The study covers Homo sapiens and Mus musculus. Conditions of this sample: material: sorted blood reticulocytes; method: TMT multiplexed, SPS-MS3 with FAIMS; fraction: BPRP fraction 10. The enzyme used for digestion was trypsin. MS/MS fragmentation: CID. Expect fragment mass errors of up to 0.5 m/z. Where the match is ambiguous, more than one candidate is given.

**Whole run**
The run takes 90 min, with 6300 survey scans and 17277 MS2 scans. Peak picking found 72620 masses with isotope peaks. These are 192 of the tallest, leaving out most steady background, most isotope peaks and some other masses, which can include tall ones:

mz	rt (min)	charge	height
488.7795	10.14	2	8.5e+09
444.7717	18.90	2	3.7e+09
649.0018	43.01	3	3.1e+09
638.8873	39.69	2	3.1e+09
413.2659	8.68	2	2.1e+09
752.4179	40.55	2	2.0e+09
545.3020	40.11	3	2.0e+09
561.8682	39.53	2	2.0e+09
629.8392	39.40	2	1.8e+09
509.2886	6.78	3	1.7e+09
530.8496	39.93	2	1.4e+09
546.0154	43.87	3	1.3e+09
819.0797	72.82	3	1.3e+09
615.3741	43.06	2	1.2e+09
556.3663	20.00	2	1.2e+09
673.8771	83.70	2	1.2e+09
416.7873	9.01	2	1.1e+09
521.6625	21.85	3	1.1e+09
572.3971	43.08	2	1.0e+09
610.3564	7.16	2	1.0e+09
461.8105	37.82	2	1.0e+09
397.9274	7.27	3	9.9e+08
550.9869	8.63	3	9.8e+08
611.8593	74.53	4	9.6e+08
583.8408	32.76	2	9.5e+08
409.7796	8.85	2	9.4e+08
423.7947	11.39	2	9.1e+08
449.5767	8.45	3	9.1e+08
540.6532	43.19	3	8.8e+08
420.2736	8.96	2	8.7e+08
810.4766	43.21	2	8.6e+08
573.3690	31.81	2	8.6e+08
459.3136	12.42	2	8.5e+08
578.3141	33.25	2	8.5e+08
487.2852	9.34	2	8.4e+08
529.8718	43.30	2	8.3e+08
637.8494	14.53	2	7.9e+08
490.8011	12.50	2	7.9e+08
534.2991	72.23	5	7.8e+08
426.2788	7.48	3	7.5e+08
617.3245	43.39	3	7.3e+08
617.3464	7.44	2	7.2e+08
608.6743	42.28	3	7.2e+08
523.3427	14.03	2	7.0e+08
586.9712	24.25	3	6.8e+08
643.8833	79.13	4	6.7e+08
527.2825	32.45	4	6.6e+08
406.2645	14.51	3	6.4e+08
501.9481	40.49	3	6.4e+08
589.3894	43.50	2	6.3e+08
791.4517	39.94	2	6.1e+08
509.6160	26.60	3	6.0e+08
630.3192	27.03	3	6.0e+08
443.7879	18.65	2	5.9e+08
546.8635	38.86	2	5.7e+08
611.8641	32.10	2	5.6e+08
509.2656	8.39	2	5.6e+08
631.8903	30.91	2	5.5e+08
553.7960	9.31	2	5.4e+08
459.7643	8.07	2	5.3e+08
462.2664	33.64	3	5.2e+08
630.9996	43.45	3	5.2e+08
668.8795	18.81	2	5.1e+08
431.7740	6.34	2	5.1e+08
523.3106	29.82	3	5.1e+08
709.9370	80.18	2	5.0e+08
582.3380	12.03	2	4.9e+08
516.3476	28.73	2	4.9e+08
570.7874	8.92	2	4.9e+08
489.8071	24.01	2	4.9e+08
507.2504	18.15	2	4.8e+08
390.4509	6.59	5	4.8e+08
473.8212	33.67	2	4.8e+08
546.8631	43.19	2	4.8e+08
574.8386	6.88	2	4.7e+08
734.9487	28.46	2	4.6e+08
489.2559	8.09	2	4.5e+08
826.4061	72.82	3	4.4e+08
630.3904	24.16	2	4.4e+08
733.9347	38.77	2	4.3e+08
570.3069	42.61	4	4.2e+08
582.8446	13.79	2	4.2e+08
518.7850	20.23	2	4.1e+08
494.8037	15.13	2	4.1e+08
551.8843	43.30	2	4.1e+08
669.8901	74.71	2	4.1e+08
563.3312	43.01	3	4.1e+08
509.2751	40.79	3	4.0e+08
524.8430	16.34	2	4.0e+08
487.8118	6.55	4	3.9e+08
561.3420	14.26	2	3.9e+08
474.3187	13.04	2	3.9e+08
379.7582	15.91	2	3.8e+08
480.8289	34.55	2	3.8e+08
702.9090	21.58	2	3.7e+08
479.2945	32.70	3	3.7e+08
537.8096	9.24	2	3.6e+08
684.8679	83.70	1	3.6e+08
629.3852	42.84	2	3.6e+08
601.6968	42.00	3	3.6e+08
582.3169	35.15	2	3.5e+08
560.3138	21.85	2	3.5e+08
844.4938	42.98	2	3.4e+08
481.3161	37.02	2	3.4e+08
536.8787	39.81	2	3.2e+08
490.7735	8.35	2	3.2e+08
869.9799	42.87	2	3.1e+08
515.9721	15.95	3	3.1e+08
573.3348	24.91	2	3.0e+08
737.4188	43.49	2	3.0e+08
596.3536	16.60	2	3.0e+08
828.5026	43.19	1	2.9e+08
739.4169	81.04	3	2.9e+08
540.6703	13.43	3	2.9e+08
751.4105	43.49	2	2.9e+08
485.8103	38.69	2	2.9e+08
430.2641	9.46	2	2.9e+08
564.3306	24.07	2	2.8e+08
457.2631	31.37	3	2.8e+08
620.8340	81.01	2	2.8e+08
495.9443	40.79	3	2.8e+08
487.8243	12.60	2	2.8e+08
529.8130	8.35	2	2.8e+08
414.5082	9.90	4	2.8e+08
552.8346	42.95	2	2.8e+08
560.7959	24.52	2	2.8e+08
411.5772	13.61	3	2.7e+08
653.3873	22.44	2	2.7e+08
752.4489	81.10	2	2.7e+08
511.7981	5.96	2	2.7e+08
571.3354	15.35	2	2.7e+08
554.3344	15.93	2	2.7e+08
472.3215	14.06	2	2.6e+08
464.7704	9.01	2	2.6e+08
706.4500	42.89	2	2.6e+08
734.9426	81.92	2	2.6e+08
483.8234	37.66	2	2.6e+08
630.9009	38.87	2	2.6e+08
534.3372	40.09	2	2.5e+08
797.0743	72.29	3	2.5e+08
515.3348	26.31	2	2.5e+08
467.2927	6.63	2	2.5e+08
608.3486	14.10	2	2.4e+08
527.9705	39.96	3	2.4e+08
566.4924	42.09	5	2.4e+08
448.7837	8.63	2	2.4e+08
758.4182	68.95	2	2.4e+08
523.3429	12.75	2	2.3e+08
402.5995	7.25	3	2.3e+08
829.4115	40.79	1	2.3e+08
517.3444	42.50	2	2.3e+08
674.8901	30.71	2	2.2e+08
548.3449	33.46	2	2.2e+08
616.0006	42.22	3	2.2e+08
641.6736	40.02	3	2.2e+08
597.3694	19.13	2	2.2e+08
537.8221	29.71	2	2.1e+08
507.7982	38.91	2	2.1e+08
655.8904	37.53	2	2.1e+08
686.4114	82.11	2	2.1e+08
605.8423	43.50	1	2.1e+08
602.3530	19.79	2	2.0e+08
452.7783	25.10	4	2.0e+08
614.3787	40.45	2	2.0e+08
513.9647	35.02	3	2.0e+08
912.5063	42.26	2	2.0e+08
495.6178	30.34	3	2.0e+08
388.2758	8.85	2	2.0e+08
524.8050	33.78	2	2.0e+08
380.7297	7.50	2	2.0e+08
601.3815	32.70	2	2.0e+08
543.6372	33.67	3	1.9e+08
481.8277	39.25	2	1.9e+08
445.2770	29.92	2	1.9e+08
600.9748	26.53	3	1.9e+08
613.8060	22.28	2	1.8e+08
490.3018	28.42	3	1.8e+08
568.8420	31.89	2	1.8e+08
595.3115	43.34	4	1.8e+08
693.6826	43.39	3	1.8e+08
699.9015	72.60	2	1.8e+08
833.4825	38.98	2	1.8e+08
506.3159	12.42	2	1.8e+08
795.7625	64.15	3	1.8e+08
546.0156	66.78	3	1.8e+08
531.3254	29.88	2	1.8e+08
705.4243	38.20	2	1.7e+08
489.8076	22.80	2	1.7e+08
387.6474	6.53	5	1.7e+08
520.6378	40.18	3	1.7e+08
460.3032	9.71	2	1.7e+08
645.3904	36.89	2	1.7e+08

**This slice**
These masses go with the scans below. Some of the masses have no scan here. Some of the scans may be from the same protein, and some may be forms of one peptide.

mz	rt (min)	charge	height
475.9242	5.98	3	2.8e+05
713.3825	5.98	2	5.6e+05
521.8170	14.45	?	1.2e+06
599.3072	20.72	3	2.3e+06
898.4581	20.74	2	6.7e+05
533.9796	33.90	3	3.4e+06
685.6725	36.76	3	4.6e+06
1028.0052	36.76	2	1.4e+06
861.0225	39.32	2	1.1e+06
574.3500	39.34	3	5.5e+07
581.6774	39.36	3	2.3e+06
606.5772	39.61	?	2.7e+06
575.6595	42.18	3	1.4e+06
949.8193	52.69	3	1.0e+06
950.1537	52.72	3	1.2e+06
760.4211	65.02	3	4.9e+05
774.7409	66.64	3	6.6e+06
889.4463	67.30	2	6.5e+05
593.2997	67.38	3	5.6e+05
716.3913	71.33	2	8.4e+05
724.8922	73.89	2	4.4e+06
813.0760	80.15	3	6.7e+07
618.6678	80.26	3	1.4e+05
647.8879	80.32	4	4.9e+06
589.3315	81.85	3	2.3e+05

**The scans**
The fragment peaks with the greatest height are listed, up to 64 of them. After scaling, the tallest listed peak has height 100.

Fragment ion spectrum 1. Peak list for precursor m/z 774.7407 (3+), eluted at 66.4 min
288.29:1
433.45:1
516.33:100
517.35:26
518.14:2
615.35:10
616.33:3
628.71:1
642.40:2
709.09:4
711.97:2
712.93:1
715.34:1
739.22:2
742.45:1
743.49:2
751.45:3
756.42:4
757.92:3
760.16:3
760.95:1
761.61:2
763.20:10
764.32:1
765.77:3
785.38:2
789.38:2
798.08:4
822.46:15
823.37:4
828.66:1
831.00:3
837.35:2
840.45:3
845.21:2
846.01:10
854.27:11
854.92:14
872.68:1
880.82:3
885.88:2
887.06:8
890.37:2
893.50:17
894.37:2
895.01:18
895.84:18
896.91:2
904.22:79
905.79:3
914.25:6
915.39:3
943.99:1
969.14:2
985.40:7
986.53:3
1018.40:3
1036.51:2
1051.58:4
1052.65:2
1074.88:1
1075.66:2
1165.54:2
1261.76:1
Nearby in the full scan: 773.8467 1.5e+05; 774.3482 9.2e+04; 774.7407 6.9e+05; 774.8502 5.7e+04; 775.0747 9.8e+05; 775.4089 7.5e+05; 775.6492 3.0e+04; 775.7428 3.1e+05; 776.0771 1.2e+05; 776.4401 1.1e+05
Marked peaks:
mz,ion
516.33,y4
615.35,y5 +V
822.46,b6
893.50,b7 +A
1051.58,b9 +GT
1165.54,b10 +N
798.08,b15 2+
854.92,b16 2+ +L
904.22,b17 2+ +V
895.01,b17-H2O 2+
517.35,y4 iso1
616.33,y5 iso1
823.37,b6 iso1
894.37,b7 iso1
1052.65,b9 iso1
Best candidate: (+229.16)-ATGSYIAGTNGNSNGLVPMLR, probability 99%

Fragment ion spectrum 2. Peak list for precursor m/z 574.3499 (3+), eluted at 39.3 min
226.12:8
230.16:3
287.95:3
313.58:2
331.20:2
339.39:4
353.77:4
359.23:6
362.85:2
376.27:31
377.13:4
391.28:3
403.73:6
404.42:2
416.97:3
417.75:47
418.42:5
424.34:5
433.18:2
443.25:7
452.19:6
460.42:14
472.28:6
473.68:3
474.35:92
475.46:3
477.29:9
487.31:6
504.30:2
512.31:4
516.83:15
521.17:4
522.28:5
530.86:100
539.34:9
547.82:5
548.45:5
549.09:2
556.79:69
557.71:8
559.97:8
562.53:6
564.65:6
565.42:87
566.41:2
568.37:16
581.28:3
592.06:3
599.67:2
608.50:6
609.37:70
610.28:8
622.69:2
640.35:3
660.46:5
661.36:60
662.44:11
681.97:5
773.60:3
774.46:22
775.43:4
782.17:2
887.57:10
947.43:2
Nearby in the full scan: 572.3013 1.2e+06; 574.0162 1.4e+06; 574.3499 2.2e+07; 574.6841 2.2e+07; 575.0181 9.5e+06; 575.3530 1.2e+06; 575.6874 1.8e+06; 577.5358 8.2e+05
Marked peaks:
mz,ion
376.27,y1 +K(+229.16)
477.29,y2 +T
661.36,y4 +SP
774.46,y5 +L
887.57,y6 +L
556.79,y8 2+ +PQ
681.97,y10 2+ +LH
472.28,b2 +(+229.16)-EL
609.37,b3 +H
417.75,b5 2+ +PQ
474.35,b6 2+ +L
530.86,b7 2+ +L
565.42,b8-H2O 2+
568.37,precursor-H2O 3+
377.13,y1 iso1
610.28,b3 iso1
662.44,y4 iso1
775.43,y5 iso1
Best candidate: (+229.16)-ELHPQLLSPTK(+229.16), probability 99%

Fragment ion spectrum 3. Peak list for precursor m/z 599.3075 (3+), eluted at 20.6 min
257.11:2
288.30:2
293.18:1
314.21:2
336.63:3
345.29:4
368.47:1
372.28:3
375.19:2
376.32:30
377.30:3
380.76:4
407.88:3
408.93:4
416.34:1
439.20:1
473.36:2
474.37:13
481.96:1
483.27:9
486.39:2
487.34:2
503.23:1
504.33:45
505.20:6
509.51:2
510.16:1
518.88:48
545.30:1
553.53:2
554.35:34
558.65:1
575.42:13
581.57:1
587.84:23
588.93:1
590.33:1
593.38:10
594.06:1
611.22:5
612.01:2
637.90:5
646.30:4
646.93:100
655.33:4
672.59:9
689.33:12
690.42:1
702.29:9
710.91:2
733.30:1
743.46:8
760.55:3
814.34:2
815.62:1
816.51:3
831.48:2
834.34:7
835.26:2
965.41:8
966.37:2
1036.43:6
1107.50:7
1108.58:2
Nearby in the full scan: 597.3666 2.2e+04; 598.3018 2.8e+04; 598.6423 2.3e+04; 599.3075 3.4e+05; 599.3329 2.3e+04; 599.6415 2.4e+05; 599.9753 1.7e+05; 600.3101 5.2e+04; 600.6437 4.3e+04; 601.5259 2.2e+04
Marked peaks:
mz,ion
376.32,y1 +K(+229.16)
504.33,y2 +Q
575.42,y3 +A
689.33,y4 +N
345.29,y4 2+
760.55,y5 +A
380.76,y5 2+
831.48,y6 +A
834.34,b5
965.41,b6 +M
483.27,b6 2+
1036.43,b7 +A
518.88,b7 2+
1107.50,b8 +A
554.35,b8 2+
611.22,b9 2+ +N
646.93,b10 2+ +A
487.34,y2-NH3
743.46,y5-NH3
474.37,b6-H2O 2+
637.90,b10-H2O 2+
702.29,b11-H2O 2+ or b11-NH3 2+
593.38,precursor-H2O 3+
377.30,y1 iso1
505.20,y2 iso1
690.42,y4 iso1
835.26,b5 iso1
966.37,b6 iso1
1108.58,b8 iso1
Best candidate: (+229.16)-EMDQTMAANAQK(+229.16), probability 99%

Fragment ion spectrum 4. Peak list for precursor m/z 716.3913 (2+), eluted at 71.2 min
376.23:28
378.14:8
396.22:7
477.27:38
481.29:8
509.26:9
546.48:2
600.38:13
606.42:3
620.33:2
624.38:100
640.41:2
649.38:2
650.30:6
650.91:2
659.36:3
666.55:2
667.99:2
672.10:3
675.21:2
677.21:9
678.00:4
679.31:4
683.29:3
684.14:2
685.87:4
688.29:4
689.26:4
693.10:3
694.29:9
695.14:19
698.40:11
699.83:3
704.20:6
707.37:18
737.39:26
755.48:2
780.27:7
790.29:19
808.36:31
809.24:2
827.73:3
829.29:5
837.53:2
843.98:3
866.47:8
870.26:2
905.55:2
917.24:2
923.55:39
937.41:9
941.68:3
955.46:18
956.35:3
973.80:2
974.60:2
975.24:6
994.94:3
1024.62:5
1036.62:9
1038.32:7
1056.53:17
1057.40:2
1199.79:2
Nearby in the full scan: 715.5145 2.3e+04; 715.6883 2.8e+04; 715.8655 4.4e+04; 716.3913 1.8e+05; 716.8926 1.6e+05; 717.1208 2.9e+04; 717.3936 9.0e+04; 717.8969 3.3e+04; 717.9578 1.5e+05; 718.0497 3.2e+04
Marked peaks:
mz,ion
376.23,y1 +K(+229.16)
477.27,y2 +T
624.38,y3 +F
737.39,y4 +I
866.47,y5 +E
923.55,y6 +G
1036.62,y7 +I
1199.79,y8 +Y
600.38,y8 2+
396.22,b3 +MTY
509.26,b4 +I
808.36,b7 +GEI
955.46,b8 +F
1056.53,b9 +T
606.42,y3-H2O
905.55,y6-H2O
378.14,b3-H2O
677.21,b6-H2O
790.29,b7-H2O
937.41,b8-H2O
481.29,a4
707.37,precursor-H2O 2+
809.24,b7 iso1
956.35,b8 iso1
1057.40,b9 iso1
Best candidate: MTYIGEIFTK(+229.16), probability 99%

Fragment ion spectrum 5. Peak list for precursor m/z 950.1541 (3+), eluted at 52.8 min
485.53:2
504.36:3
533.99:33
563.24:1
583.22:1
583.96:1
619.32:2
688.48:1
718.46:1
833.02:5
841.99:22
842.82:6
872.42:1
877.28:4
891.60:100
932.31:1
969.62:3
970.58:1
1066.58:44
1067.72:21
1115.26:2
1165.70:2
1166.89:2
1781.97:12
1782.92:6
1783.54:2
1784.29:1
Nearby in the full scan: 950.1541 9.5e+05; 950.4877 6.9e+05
Marked peaks:
mz,ion
504.36,y2 +QK(+229.16)
619.32,y3 +D
718.46,y4 +V
969.62,y7 +PGP
485.53,y7 2+
1066.58,y8 +P
533.99,y8 2+
1165.70,y9 +V
1781.97,b14
891.60,b14 2+
1115.26,b19 2+
833.02,b13-H2O 2+
970.58,y7 iso1
1067.72,y8 iso1
1166.89,y9 iso1
1782.92,b14 iso1
Best candidate: (+229.16)-SHLMSLYSAC(+57.02)SSEVPPGPVDQK(+229.16) picked at isotope +1, probability 90%

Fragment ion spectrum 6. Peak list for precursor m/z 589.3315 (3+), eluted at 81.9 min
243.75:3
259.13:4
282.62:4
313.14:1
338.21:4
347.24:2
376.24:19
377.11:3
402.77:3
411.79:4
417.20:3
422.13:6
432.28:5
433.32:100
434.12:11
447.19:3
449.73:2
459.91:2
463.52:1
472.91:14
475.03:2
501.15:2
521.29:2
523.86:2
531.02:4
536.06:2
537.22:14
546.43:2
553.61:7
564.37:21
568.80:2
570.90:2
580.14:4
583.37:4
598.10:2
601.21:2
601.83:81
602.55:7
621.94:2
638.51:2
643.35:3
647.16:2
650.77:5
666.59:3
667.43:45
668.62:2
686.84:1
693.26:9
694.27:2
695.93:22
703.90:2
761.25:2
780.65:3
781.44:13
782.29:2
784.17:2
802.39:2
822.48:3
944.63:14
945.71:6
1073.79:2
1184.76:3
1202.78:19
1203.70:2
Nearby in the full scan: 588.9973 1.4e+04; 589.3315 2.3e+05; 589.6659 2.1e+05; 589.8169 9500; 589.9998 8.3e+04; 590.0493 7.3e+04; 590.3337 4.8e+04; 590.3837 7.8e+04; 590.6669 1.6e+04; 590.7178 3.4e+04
Marked peaks:
mz,ion
376.24,y1 +K(+229.16)
433.32,y2 +G
564.37,y3 +M
693.26,y4 +E
347.24,y4 2+
822.48,y5 +E
411.79,y5 2+
553.61,b3 +(+229.16)-PII
781.44,b5 +DL
944.63,b6 +Y
472.91,b6 2+
1073.79,b7 +E
537.22,b7 2+
1202.78,b8 +E
601.83,b8 2+
667.43,b9 2+ +M
695.93,b10 2+ +G
546.43,y3-H2O
1184.76,b8-H2O
377.11,y1 iso1
694.27,y4 iso1
782.29,b5 iso1
945.71,b6 iso1
1203.70,b8 iso1
Best candidate: (+229.16)-PIIDLYEEMGK(+229.16), probability 99%

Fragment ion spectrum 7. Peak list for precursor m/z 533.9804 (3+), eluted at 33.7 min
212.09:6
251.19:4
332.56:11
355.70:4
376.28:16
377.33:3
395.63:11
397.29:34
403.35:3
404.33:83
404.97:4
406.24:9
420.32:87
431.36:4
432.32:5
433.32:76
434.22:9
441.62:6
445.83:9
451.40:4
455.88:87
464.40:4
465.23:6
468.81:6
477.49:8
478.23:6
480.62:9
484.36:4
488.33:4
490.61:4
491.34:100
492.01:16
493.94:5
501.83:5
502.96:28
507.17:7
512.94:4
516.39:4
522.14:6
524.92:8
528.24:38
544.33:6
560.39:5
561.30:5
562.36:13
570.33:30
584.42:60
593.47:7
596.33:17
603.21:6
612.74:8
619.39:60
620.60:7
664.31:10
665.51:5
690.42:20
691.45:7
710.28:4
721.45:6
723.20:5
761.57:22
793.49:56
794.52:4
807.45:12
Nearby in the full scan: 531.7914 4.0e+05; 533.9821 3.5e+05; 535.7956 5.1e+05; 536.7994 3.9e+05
Marked peaks:
mz,ion
376.28,y1 +K(+229.16)
433.32,y2 +G
596.33,y3 +Y
807.45,y5 +PN
404.33,y5 2+
468.81,y6 2+ +E
420.32,y9 3+ +HIA
593.47,b3 +(+229.16)-IHI
664.31,b4 +A
793.49,b5 +E
397.29,b5 2+
445.83,b6 2+ +P
502.96,b7 2+ +N
584.42,b8 2+ +Y
612.74,b9 2+ +G
528.24,precursor-H2O 3+
377.33,y1 iso1
434.22,y2 iso1
794.52,b5 iso1
Best candidate: (+229.16)-IHIAEPNYGK(+229.16), probability 99%

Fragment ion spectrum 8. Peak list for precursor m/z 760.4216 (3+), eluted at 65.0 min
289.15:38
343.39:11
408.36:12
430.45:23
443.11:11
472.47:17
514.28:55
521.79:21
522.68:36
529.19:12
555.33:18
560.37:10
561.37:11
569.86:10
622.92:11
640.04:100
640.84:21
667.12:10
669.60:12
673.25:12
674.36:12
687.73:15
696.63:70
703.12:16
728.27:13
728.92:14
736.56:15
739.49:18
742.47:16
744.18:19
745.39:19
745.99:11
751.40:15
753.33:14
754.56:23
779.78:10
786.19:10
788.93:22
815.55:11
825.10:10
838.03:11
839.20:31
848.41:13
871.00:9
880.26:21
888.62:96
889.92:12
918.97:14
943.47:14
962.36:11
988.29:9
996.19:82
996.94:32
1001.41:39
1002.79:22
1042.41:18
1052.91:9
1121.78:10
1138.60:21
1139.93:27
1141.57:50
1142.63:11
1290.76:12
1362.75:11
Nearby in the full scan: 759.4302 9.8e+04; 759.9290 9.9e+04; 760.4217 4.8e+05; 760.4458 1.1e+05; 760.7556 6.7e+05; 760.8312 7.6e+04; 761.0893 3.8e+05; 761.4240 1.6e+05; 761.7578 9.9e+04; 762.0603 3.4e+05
Marked peaks:
mz,ion
289.15,y2 +NR
888.62,y8
1001.41,y9 +L
1138.60,y10 +H
569.86,y10 2+
918.97,y17 2+
996.94,y19 2+ +GV
443.11,b3 +(+229.16)-GGV
514.28,b4 +A
815.55,b7 +PGF
943.47,b8 +Q
1042.41,b9 +V
1141.57,b10 +V
640.04,b11 2+ +H
696.63,b12 2+ +L
753.33,b13 2+ +N
788.93,b14 2+ +A
996.19,b18 2+
1052.91,b19 2+ +N
754.56,precursor-H2O 3+
1142.63,b10 iso1
Best candidate: (+229.16)-GGVAPGFQVVHLNAVTVDNR, probability 99%

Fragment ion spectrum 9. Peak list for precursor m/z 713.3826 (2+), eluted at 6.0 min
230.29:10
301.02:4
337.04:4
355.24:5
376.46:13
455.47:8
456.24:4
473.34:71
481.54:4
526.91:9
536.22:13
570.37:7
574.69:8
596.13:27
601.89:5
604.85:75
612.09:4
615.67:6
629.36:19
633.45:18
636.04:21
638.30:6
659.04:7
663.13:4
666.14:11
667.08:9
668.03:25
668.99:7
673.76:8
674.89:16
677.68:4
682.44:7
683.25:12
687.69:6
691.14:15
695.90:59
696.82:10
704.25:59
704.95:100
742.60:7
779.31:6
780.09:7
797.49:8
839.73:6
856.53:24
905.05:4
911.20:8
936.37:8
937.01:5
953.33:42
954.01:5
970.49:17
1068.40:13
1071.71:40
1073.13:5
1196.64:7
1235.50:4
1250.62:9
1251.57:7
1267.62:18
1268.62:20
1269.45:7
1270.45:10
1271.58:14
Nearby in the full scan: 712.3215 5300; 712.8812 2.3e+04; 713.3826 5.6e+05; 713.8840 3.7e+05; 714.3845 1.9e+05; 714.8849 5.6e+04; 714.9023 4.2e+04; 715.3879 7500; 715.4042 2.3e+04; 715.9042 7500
Marked peaks:
mz,ion
376.46,y1 +K(+229.16)
473.34,y2 +P
629.36,y3 +R
742.60,y4 +L
856.53,y5 +N
970.49,y6 +N
1071.71,y7 +T
536.22,y7 2+
604.85,y8 2+ +H
633.45,y9 2+ +G
355.24,b3 +C(+57.02)GH
570.37,b5 +TN
797.49,b7 +NL
953.33,b8 +R
337.04,b3-H2O
666.14,b6-H2O
779.31,b7-H2O
936.37,b8-NH3
704.25,precursor-H2O 2+
Best candidate: C(+57.02)GHTNNLRPK(+229.16), probability 99%

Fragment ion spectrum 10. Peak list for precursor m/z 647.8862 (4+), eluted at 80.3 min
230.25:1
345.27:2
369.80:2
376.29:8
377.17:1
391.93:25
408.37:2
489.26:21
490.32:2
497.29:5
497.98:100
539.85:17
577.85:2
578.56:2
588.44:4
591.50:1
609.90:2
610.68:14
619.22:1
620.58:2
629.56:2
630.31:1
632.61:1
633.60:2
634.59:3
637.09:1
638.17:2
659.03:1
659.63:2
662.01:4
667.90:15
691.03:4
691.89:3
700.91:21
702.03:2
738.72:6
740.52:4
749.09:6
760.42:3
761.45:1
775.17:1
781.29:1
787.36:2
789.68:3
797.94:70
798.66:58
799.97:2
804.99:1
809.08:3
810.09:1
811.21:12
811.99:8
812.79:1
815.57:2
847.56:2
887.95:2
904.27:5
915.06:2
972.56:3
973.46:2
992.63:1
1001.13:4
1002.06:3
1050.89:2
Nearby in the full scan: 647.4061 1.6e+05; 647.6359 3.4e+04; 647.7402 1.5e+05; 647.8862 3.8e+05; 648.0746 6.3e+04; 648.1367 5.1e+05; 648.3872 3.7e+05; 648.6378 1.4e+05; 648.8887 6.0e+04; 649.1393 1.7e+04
Marked peaks:
mz,ion
376.29,y1 +K(+229.16)
489.26,y2 +L
588.44,y3 +V
760.42,y5 +TA
497.98,y7 2+ +PD(+21.98)
345.27,b1 +(+229.16)-D
408.37,b3 2+ +IK(+229.16)
577.85,b6 2+ +PQN
634.59,b7 2+ +L
691.03,b8 2+ +L
740.52,b9 2+ +V
797.94,b10 2+ +D
1001.13,b14 2+
377.17,y1 iso1
490.32,y2 iso1
761.45,y5 iso1
Best candidate: (+229.16)-DIK(+229.16)PQNLLVDPDTAVLK(+229.16) with a sodium ion in place of a proton (+21.982 Da) (unlocalised), probability 90%

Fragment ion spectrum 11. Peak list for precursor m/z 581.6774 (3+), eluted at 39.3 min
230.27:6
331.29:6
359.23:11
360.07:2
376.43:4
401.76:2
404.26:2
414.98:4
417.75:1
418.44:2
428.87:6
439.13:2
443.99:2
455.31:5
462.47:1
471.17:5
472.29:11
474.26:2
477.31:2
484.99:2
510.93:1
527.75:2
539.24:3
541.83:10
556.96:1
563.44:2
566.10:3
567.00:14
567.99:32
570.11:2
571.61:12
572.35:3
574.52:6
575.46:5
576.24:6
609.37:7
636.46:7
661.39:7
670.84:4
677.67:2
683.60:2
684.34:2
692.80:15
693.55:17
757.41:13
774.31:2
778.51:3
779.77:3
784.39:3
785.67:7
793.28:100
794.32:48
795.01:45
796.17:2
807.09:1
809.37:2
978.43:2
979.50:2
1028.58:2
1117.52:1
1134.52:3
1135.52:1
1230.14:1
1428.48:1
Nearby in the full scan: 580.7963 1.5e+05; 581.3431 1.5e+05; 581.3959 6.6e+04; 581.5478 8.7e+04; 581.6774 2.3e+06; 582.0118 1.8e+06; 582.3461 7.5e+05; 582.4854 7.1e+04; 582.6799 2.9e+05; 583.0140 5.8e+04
Marked peaks: no assignments
Best candidate: not identified

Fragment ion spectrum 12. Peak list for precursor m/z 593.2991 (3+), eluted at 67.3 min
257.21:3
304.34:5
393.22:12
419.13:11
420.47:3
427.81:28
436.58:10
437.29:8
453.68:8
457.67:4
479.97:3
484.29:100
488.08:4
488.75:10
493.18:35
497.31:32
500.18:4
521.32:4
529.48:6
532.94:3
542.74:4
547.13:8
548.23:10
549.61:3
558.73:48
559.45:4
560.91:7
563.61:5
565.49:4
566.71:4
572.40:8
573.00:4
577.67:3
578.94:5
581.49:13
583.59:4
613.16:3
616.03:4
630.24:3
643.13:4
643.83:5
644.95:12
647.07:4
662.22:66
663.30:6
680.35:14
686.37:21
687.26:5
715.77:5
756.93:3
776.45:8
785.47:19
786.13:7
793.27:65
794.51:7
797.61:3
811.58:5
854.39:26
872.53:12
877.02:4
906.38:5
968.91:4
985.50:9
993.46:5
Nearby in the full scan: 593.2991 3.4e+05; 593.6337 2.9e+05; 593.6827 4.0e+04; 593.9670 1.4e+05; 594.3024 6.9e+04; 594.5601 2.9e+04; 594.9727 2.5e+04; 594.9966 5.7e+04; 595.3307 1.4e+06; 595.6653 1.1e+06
Marked peaks:
mz,ion
419.13,y3 +DER
548.23,y4 +E
662.22,y5 +N
793.27,y6 +M
906.38,y7 +L
453.68,y7 2+
993.46,y8 +S
497.31,y8 2+
547.13,y9 2+ +V
686.37,b4
785.47,b5 +V
393.22,b5 2+
872.53,b6 +S
436.58,b6 2+
985.50,b7 +L
493.18,b7 2+
558.73,b8 2+ +M
680.35,b10 2+ +NE
854.39,b6-H2O
427.81,b6-H2O 2+
484.29,b7-H2O 2+
663.30,y5 iso1
687.26,b4 iso1
Best candidate: (+229.16)-VEEVVSLMNEDER, probability 99%

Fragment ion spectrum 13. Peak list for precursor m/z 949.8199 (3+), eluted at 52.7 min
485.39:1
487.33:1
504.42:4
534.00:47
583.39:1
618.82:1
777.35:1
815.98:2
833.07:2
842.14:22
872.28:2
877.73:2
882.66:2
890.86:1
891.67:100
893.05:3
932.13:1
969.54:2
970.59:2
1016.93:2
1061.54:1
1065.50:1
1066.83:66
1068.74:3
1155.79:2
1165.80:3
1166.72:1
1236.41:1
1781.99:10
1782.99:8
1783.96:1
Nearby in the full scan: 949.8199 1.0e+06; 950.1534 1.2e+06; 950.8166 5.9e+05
Marked peaks:
mz,ion
504.42,y2 +QK(+229.16)
969.54,y7
1066.83,y8 +P
534.00,y8 2+
1165.80,y9 +V
842.14,b13 2+
1781.99,b14 +V
891.67,b14 2+
970.59,y7 iso1
1166.72,y9 iso1
1782.99,b14 iso1
Best candidate: (+229.16)-SHLMSLYSAC(+57.02)SSEVPPGPVDQK(+229.16), probability 90%

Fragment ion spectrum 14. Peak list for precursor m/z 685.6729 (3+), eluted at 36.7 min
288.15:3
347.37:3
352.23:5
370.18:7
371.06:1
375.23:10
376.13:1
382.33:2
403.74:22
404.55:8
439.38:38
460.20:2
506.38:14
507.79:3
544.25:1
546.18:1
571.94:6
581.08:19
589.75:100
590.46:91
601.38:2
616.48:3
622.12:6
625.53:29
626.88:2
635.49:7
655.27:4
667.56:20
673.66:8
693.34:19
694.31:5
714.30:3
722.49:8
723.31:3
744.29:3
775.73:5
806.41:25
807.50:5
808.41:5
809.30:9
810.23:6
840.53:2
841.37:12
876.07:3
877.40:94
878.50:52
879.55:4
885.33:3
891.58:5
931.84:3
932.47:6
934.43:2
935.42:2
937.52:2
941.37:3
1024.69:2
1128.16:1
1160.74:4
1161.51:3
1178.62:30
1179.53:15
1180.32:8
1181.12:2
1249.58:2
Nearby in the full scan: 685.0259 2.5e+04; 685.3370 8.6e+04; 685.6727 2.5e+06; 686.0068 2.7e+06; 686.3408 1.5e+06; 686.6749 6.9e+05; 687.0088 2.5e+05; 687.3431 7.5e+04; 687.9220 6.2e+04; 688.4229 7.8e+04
Marked peaks:
mz,ion
288.15,y2 +LR
375.23,y3 +S
506.38,y4 +M
635.49,y5 +E
722.49,y6 +S
809.30,y7 +S
937.52,y8 +Q
1178.62,y11 +PGS
589.75,y11 2+
1249.58,y12 +A
625.53,y12 2+
622.12,b4
693.34,b5 +A
806.41,b6 +L
403.74,b6 2+
877.40,b7 +A
439.38,b7 2+
667.56,b12 2+
841.37,b15 2+ +SEM
581.08,y11-H2O 2+ or y11-NH3 2+
376.13,y3 iso1
694.31,b5 iso1
723.31,y6 iso1
807.50,b6 iso1
810.23,y7 iso1
878.50,b7 iso1
1179.53,y11 iso1
Best candidate: (+229.16)-GGDYALAPGSQSSEMSLR, probability 99%

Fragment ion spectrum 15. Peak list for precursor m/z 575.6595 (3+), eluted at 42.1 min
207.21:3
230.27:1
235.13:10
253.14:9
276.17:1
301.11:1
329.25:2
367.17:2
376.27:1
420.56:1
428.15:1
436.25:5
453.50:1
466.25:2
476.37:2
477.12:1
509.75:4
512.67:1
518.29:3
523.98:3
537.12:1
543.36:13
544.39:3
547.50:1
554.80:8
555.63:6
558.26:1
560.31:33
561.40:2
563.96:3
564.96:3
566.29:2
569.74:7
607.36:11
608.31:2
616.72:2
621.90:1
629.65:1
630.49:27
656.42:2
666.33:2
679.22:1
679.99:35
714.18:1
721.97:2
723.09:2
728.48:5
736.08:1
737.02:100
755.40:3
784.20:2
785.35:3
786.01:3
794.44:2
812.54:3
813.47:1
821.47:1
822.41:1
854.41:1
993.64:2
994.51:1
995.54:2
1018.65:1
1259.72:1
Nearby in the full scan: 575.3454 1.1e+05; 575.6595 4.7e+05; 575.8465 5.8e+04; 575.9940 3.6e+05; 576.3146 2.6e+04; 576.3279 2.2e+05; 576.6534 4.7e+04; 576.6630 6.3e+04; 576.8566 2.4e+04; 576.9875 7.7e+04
Marked peaks:
mz,ion
253.14,y2 +PH
466.25,y4 +VN
436.25,b6 2+
509.75,b7 2+ +F
630.49,b9 2+ +QI
679.99,b10 2+ +V
737.02,b11 2+ +N
785.35,b12 2+ +P
235.13,y2-H2O
569.74,precursor-H2O 3+
Best candidate: (+229.16)-RVLSGEFQIVNPH, probability 99%

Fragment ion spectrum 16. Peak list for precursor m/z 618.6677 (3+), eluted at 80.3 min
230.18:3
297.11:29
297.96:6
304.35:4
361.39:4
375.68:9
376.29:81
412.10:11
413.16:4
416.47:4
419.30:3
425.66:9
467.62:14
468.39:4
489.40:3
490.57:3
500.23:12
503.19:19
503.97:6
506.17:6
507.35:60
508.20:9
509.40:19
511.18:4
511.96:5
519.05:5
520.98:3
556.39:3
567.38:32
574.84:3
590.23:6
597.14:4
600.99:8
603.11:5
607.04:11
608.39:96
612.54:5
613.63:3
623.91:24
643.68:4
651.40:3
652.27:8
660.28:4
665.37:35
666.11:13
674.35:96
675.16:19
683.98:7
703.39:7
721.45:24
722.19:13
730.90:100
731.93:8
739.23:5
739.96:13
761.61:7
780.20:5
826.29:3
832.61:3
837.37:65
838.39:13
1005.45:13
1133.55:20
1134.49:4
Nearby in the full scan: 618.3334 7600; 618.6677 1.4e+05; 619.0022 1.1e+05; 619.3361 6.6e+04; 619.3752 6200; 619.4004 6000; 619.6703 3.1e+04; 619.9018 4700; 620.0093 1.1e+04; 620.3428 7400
Marked peaks:
mz,ion
376.29,y1 +K(+229.16)
507.35,y2 +M
608.39,y3 +T
721.45,y4 +I
509.40,y7 2+ +PAQ
837.37,b5
467.62,b6 2+ +P
1005.45,b7 +A
503.19,b7 2+
1133.55,b8 +Q
623.91,b9 2+ +I
674.35,b10 2+ +T
739.96,b11 2+ +M
489.40,y2-H2O
703.39,y4-H2O
500.23,y7-H2O 2+
665.37,b10-H2O 2+
730.90,b11-H2O 2+
508.20,y2 iso1
838.39,b5 iso1
1134.49,b8 iso1
Best candidate: (+229.16)-MDFVDPAQITMK(+229.16), probability 99%

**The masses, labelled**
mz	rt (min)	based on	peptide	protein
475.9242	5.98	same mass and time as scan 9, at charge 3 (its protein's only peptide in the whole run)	C(+57.02)GHTNNLRPK(+229.16)	Uba52 (rests on one peptide)
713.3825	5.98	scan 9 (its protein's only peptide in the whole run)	C(+57.02)GHTNNLRPK(+229.16)	Uba52 (rests on one peptide)
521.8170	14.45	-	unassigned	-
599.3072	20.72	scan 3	(+229.16)-EMDQTMAANAQK(+229.16)	Cmpk1
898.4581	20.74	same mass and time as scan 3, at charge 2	(+229.16)-EMDQTMAANAQK(+229.16)	Cmpk1
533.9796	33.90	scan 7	(+229.16)-IHIAEPNYGK(+229.16)	Rrm1
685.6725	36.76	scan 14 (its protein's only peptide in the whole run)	(+229.16)-GGDYALAPGSQSSEMSLR	H2-D1 (or a close relative) (rests on one peptide)
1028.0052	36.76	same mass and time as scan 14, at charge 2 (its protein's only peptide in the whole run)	(+229.16)-GGDYALAPGSQSSEMSLR	H2-D1 (or a close relative) (rests on one peptide)
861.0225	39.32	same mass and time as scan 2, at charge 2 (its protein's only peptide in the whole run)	(+229.16)-ELHPQLLSPTK(+229.16)	Rab3il1 (rests on one peptide)
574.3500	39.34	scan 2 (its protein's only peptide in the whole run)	(+229.16)-ELHPQLLSPTK(+229.16)	Rab3il1 (rests on one peptide)
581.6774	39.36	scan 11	unassigned	-
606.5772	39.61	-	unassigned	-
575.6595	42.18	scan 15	(+229.16)-RVLSGEFQIVNPH	Rrm1
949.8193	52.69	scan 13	(+229.16)-SHLMSLYSAC(+57.02)SSEVPPGPVDQK(+229.16)	Bag2
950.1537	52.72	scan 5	(+229.16)-SHLMSLYSAC(+57.02)SSEVPPGPVDQK(+229.16) picked at isotope +1	Bag2
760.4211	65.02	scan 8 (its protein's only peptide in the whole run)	(+229.16)-GGVAPGFQVVHLNAVTVDNR	Zmynd19 (rests on one peptide)
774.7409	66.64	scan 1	(+229.16)-ATGSYIAGTNGNSNGLVPMLR	Rrm1
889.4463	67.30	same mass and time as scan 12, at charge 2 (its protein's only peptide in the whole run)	(+229.16)-VEEVVSLMNEDER	Ikbkb (rests on one peptide)
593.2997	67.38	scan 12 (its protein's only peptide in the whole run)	(+229.16)-VEEVVSLMNEDER	Ikbkb (rests on one peptide)
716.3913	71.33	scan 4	MTYIGEIFTK(+229.16)	Serpinb6
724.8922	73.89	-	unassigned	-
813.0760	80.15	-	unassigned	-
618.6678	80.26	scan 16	(+229.16)-MDFVDPAQITMK(+229.16)	Rrm1
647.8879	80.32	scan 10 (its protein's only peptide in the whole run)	(+229.16)-DIK(+229.16)PQNLLVDPDTAVLK(+229.16), carrying a sodium ion in place of a proton (+21.982 Da) at an undetermined site	Gsk3a (rests on one peptide)
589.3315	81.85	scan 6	(+229.16)-PIIDLYEEMGK(+229.16)	Cmpk1

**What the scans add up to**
- Scans 1, 7, 15 and 16: 4 peptides of Ribonucleoside-diphosphate reductase large subunit (Rrm1, P07742). These scans cover residues 31-42, 257-277, 628-640 and 710-719 of its 792 residues.
- Scans 3 and 6: 2 peptides of UMP-CMP kinase (Cmpk1, Q9DBP5). These scans cover residues 75-86 and 161-171 of its 196 residues.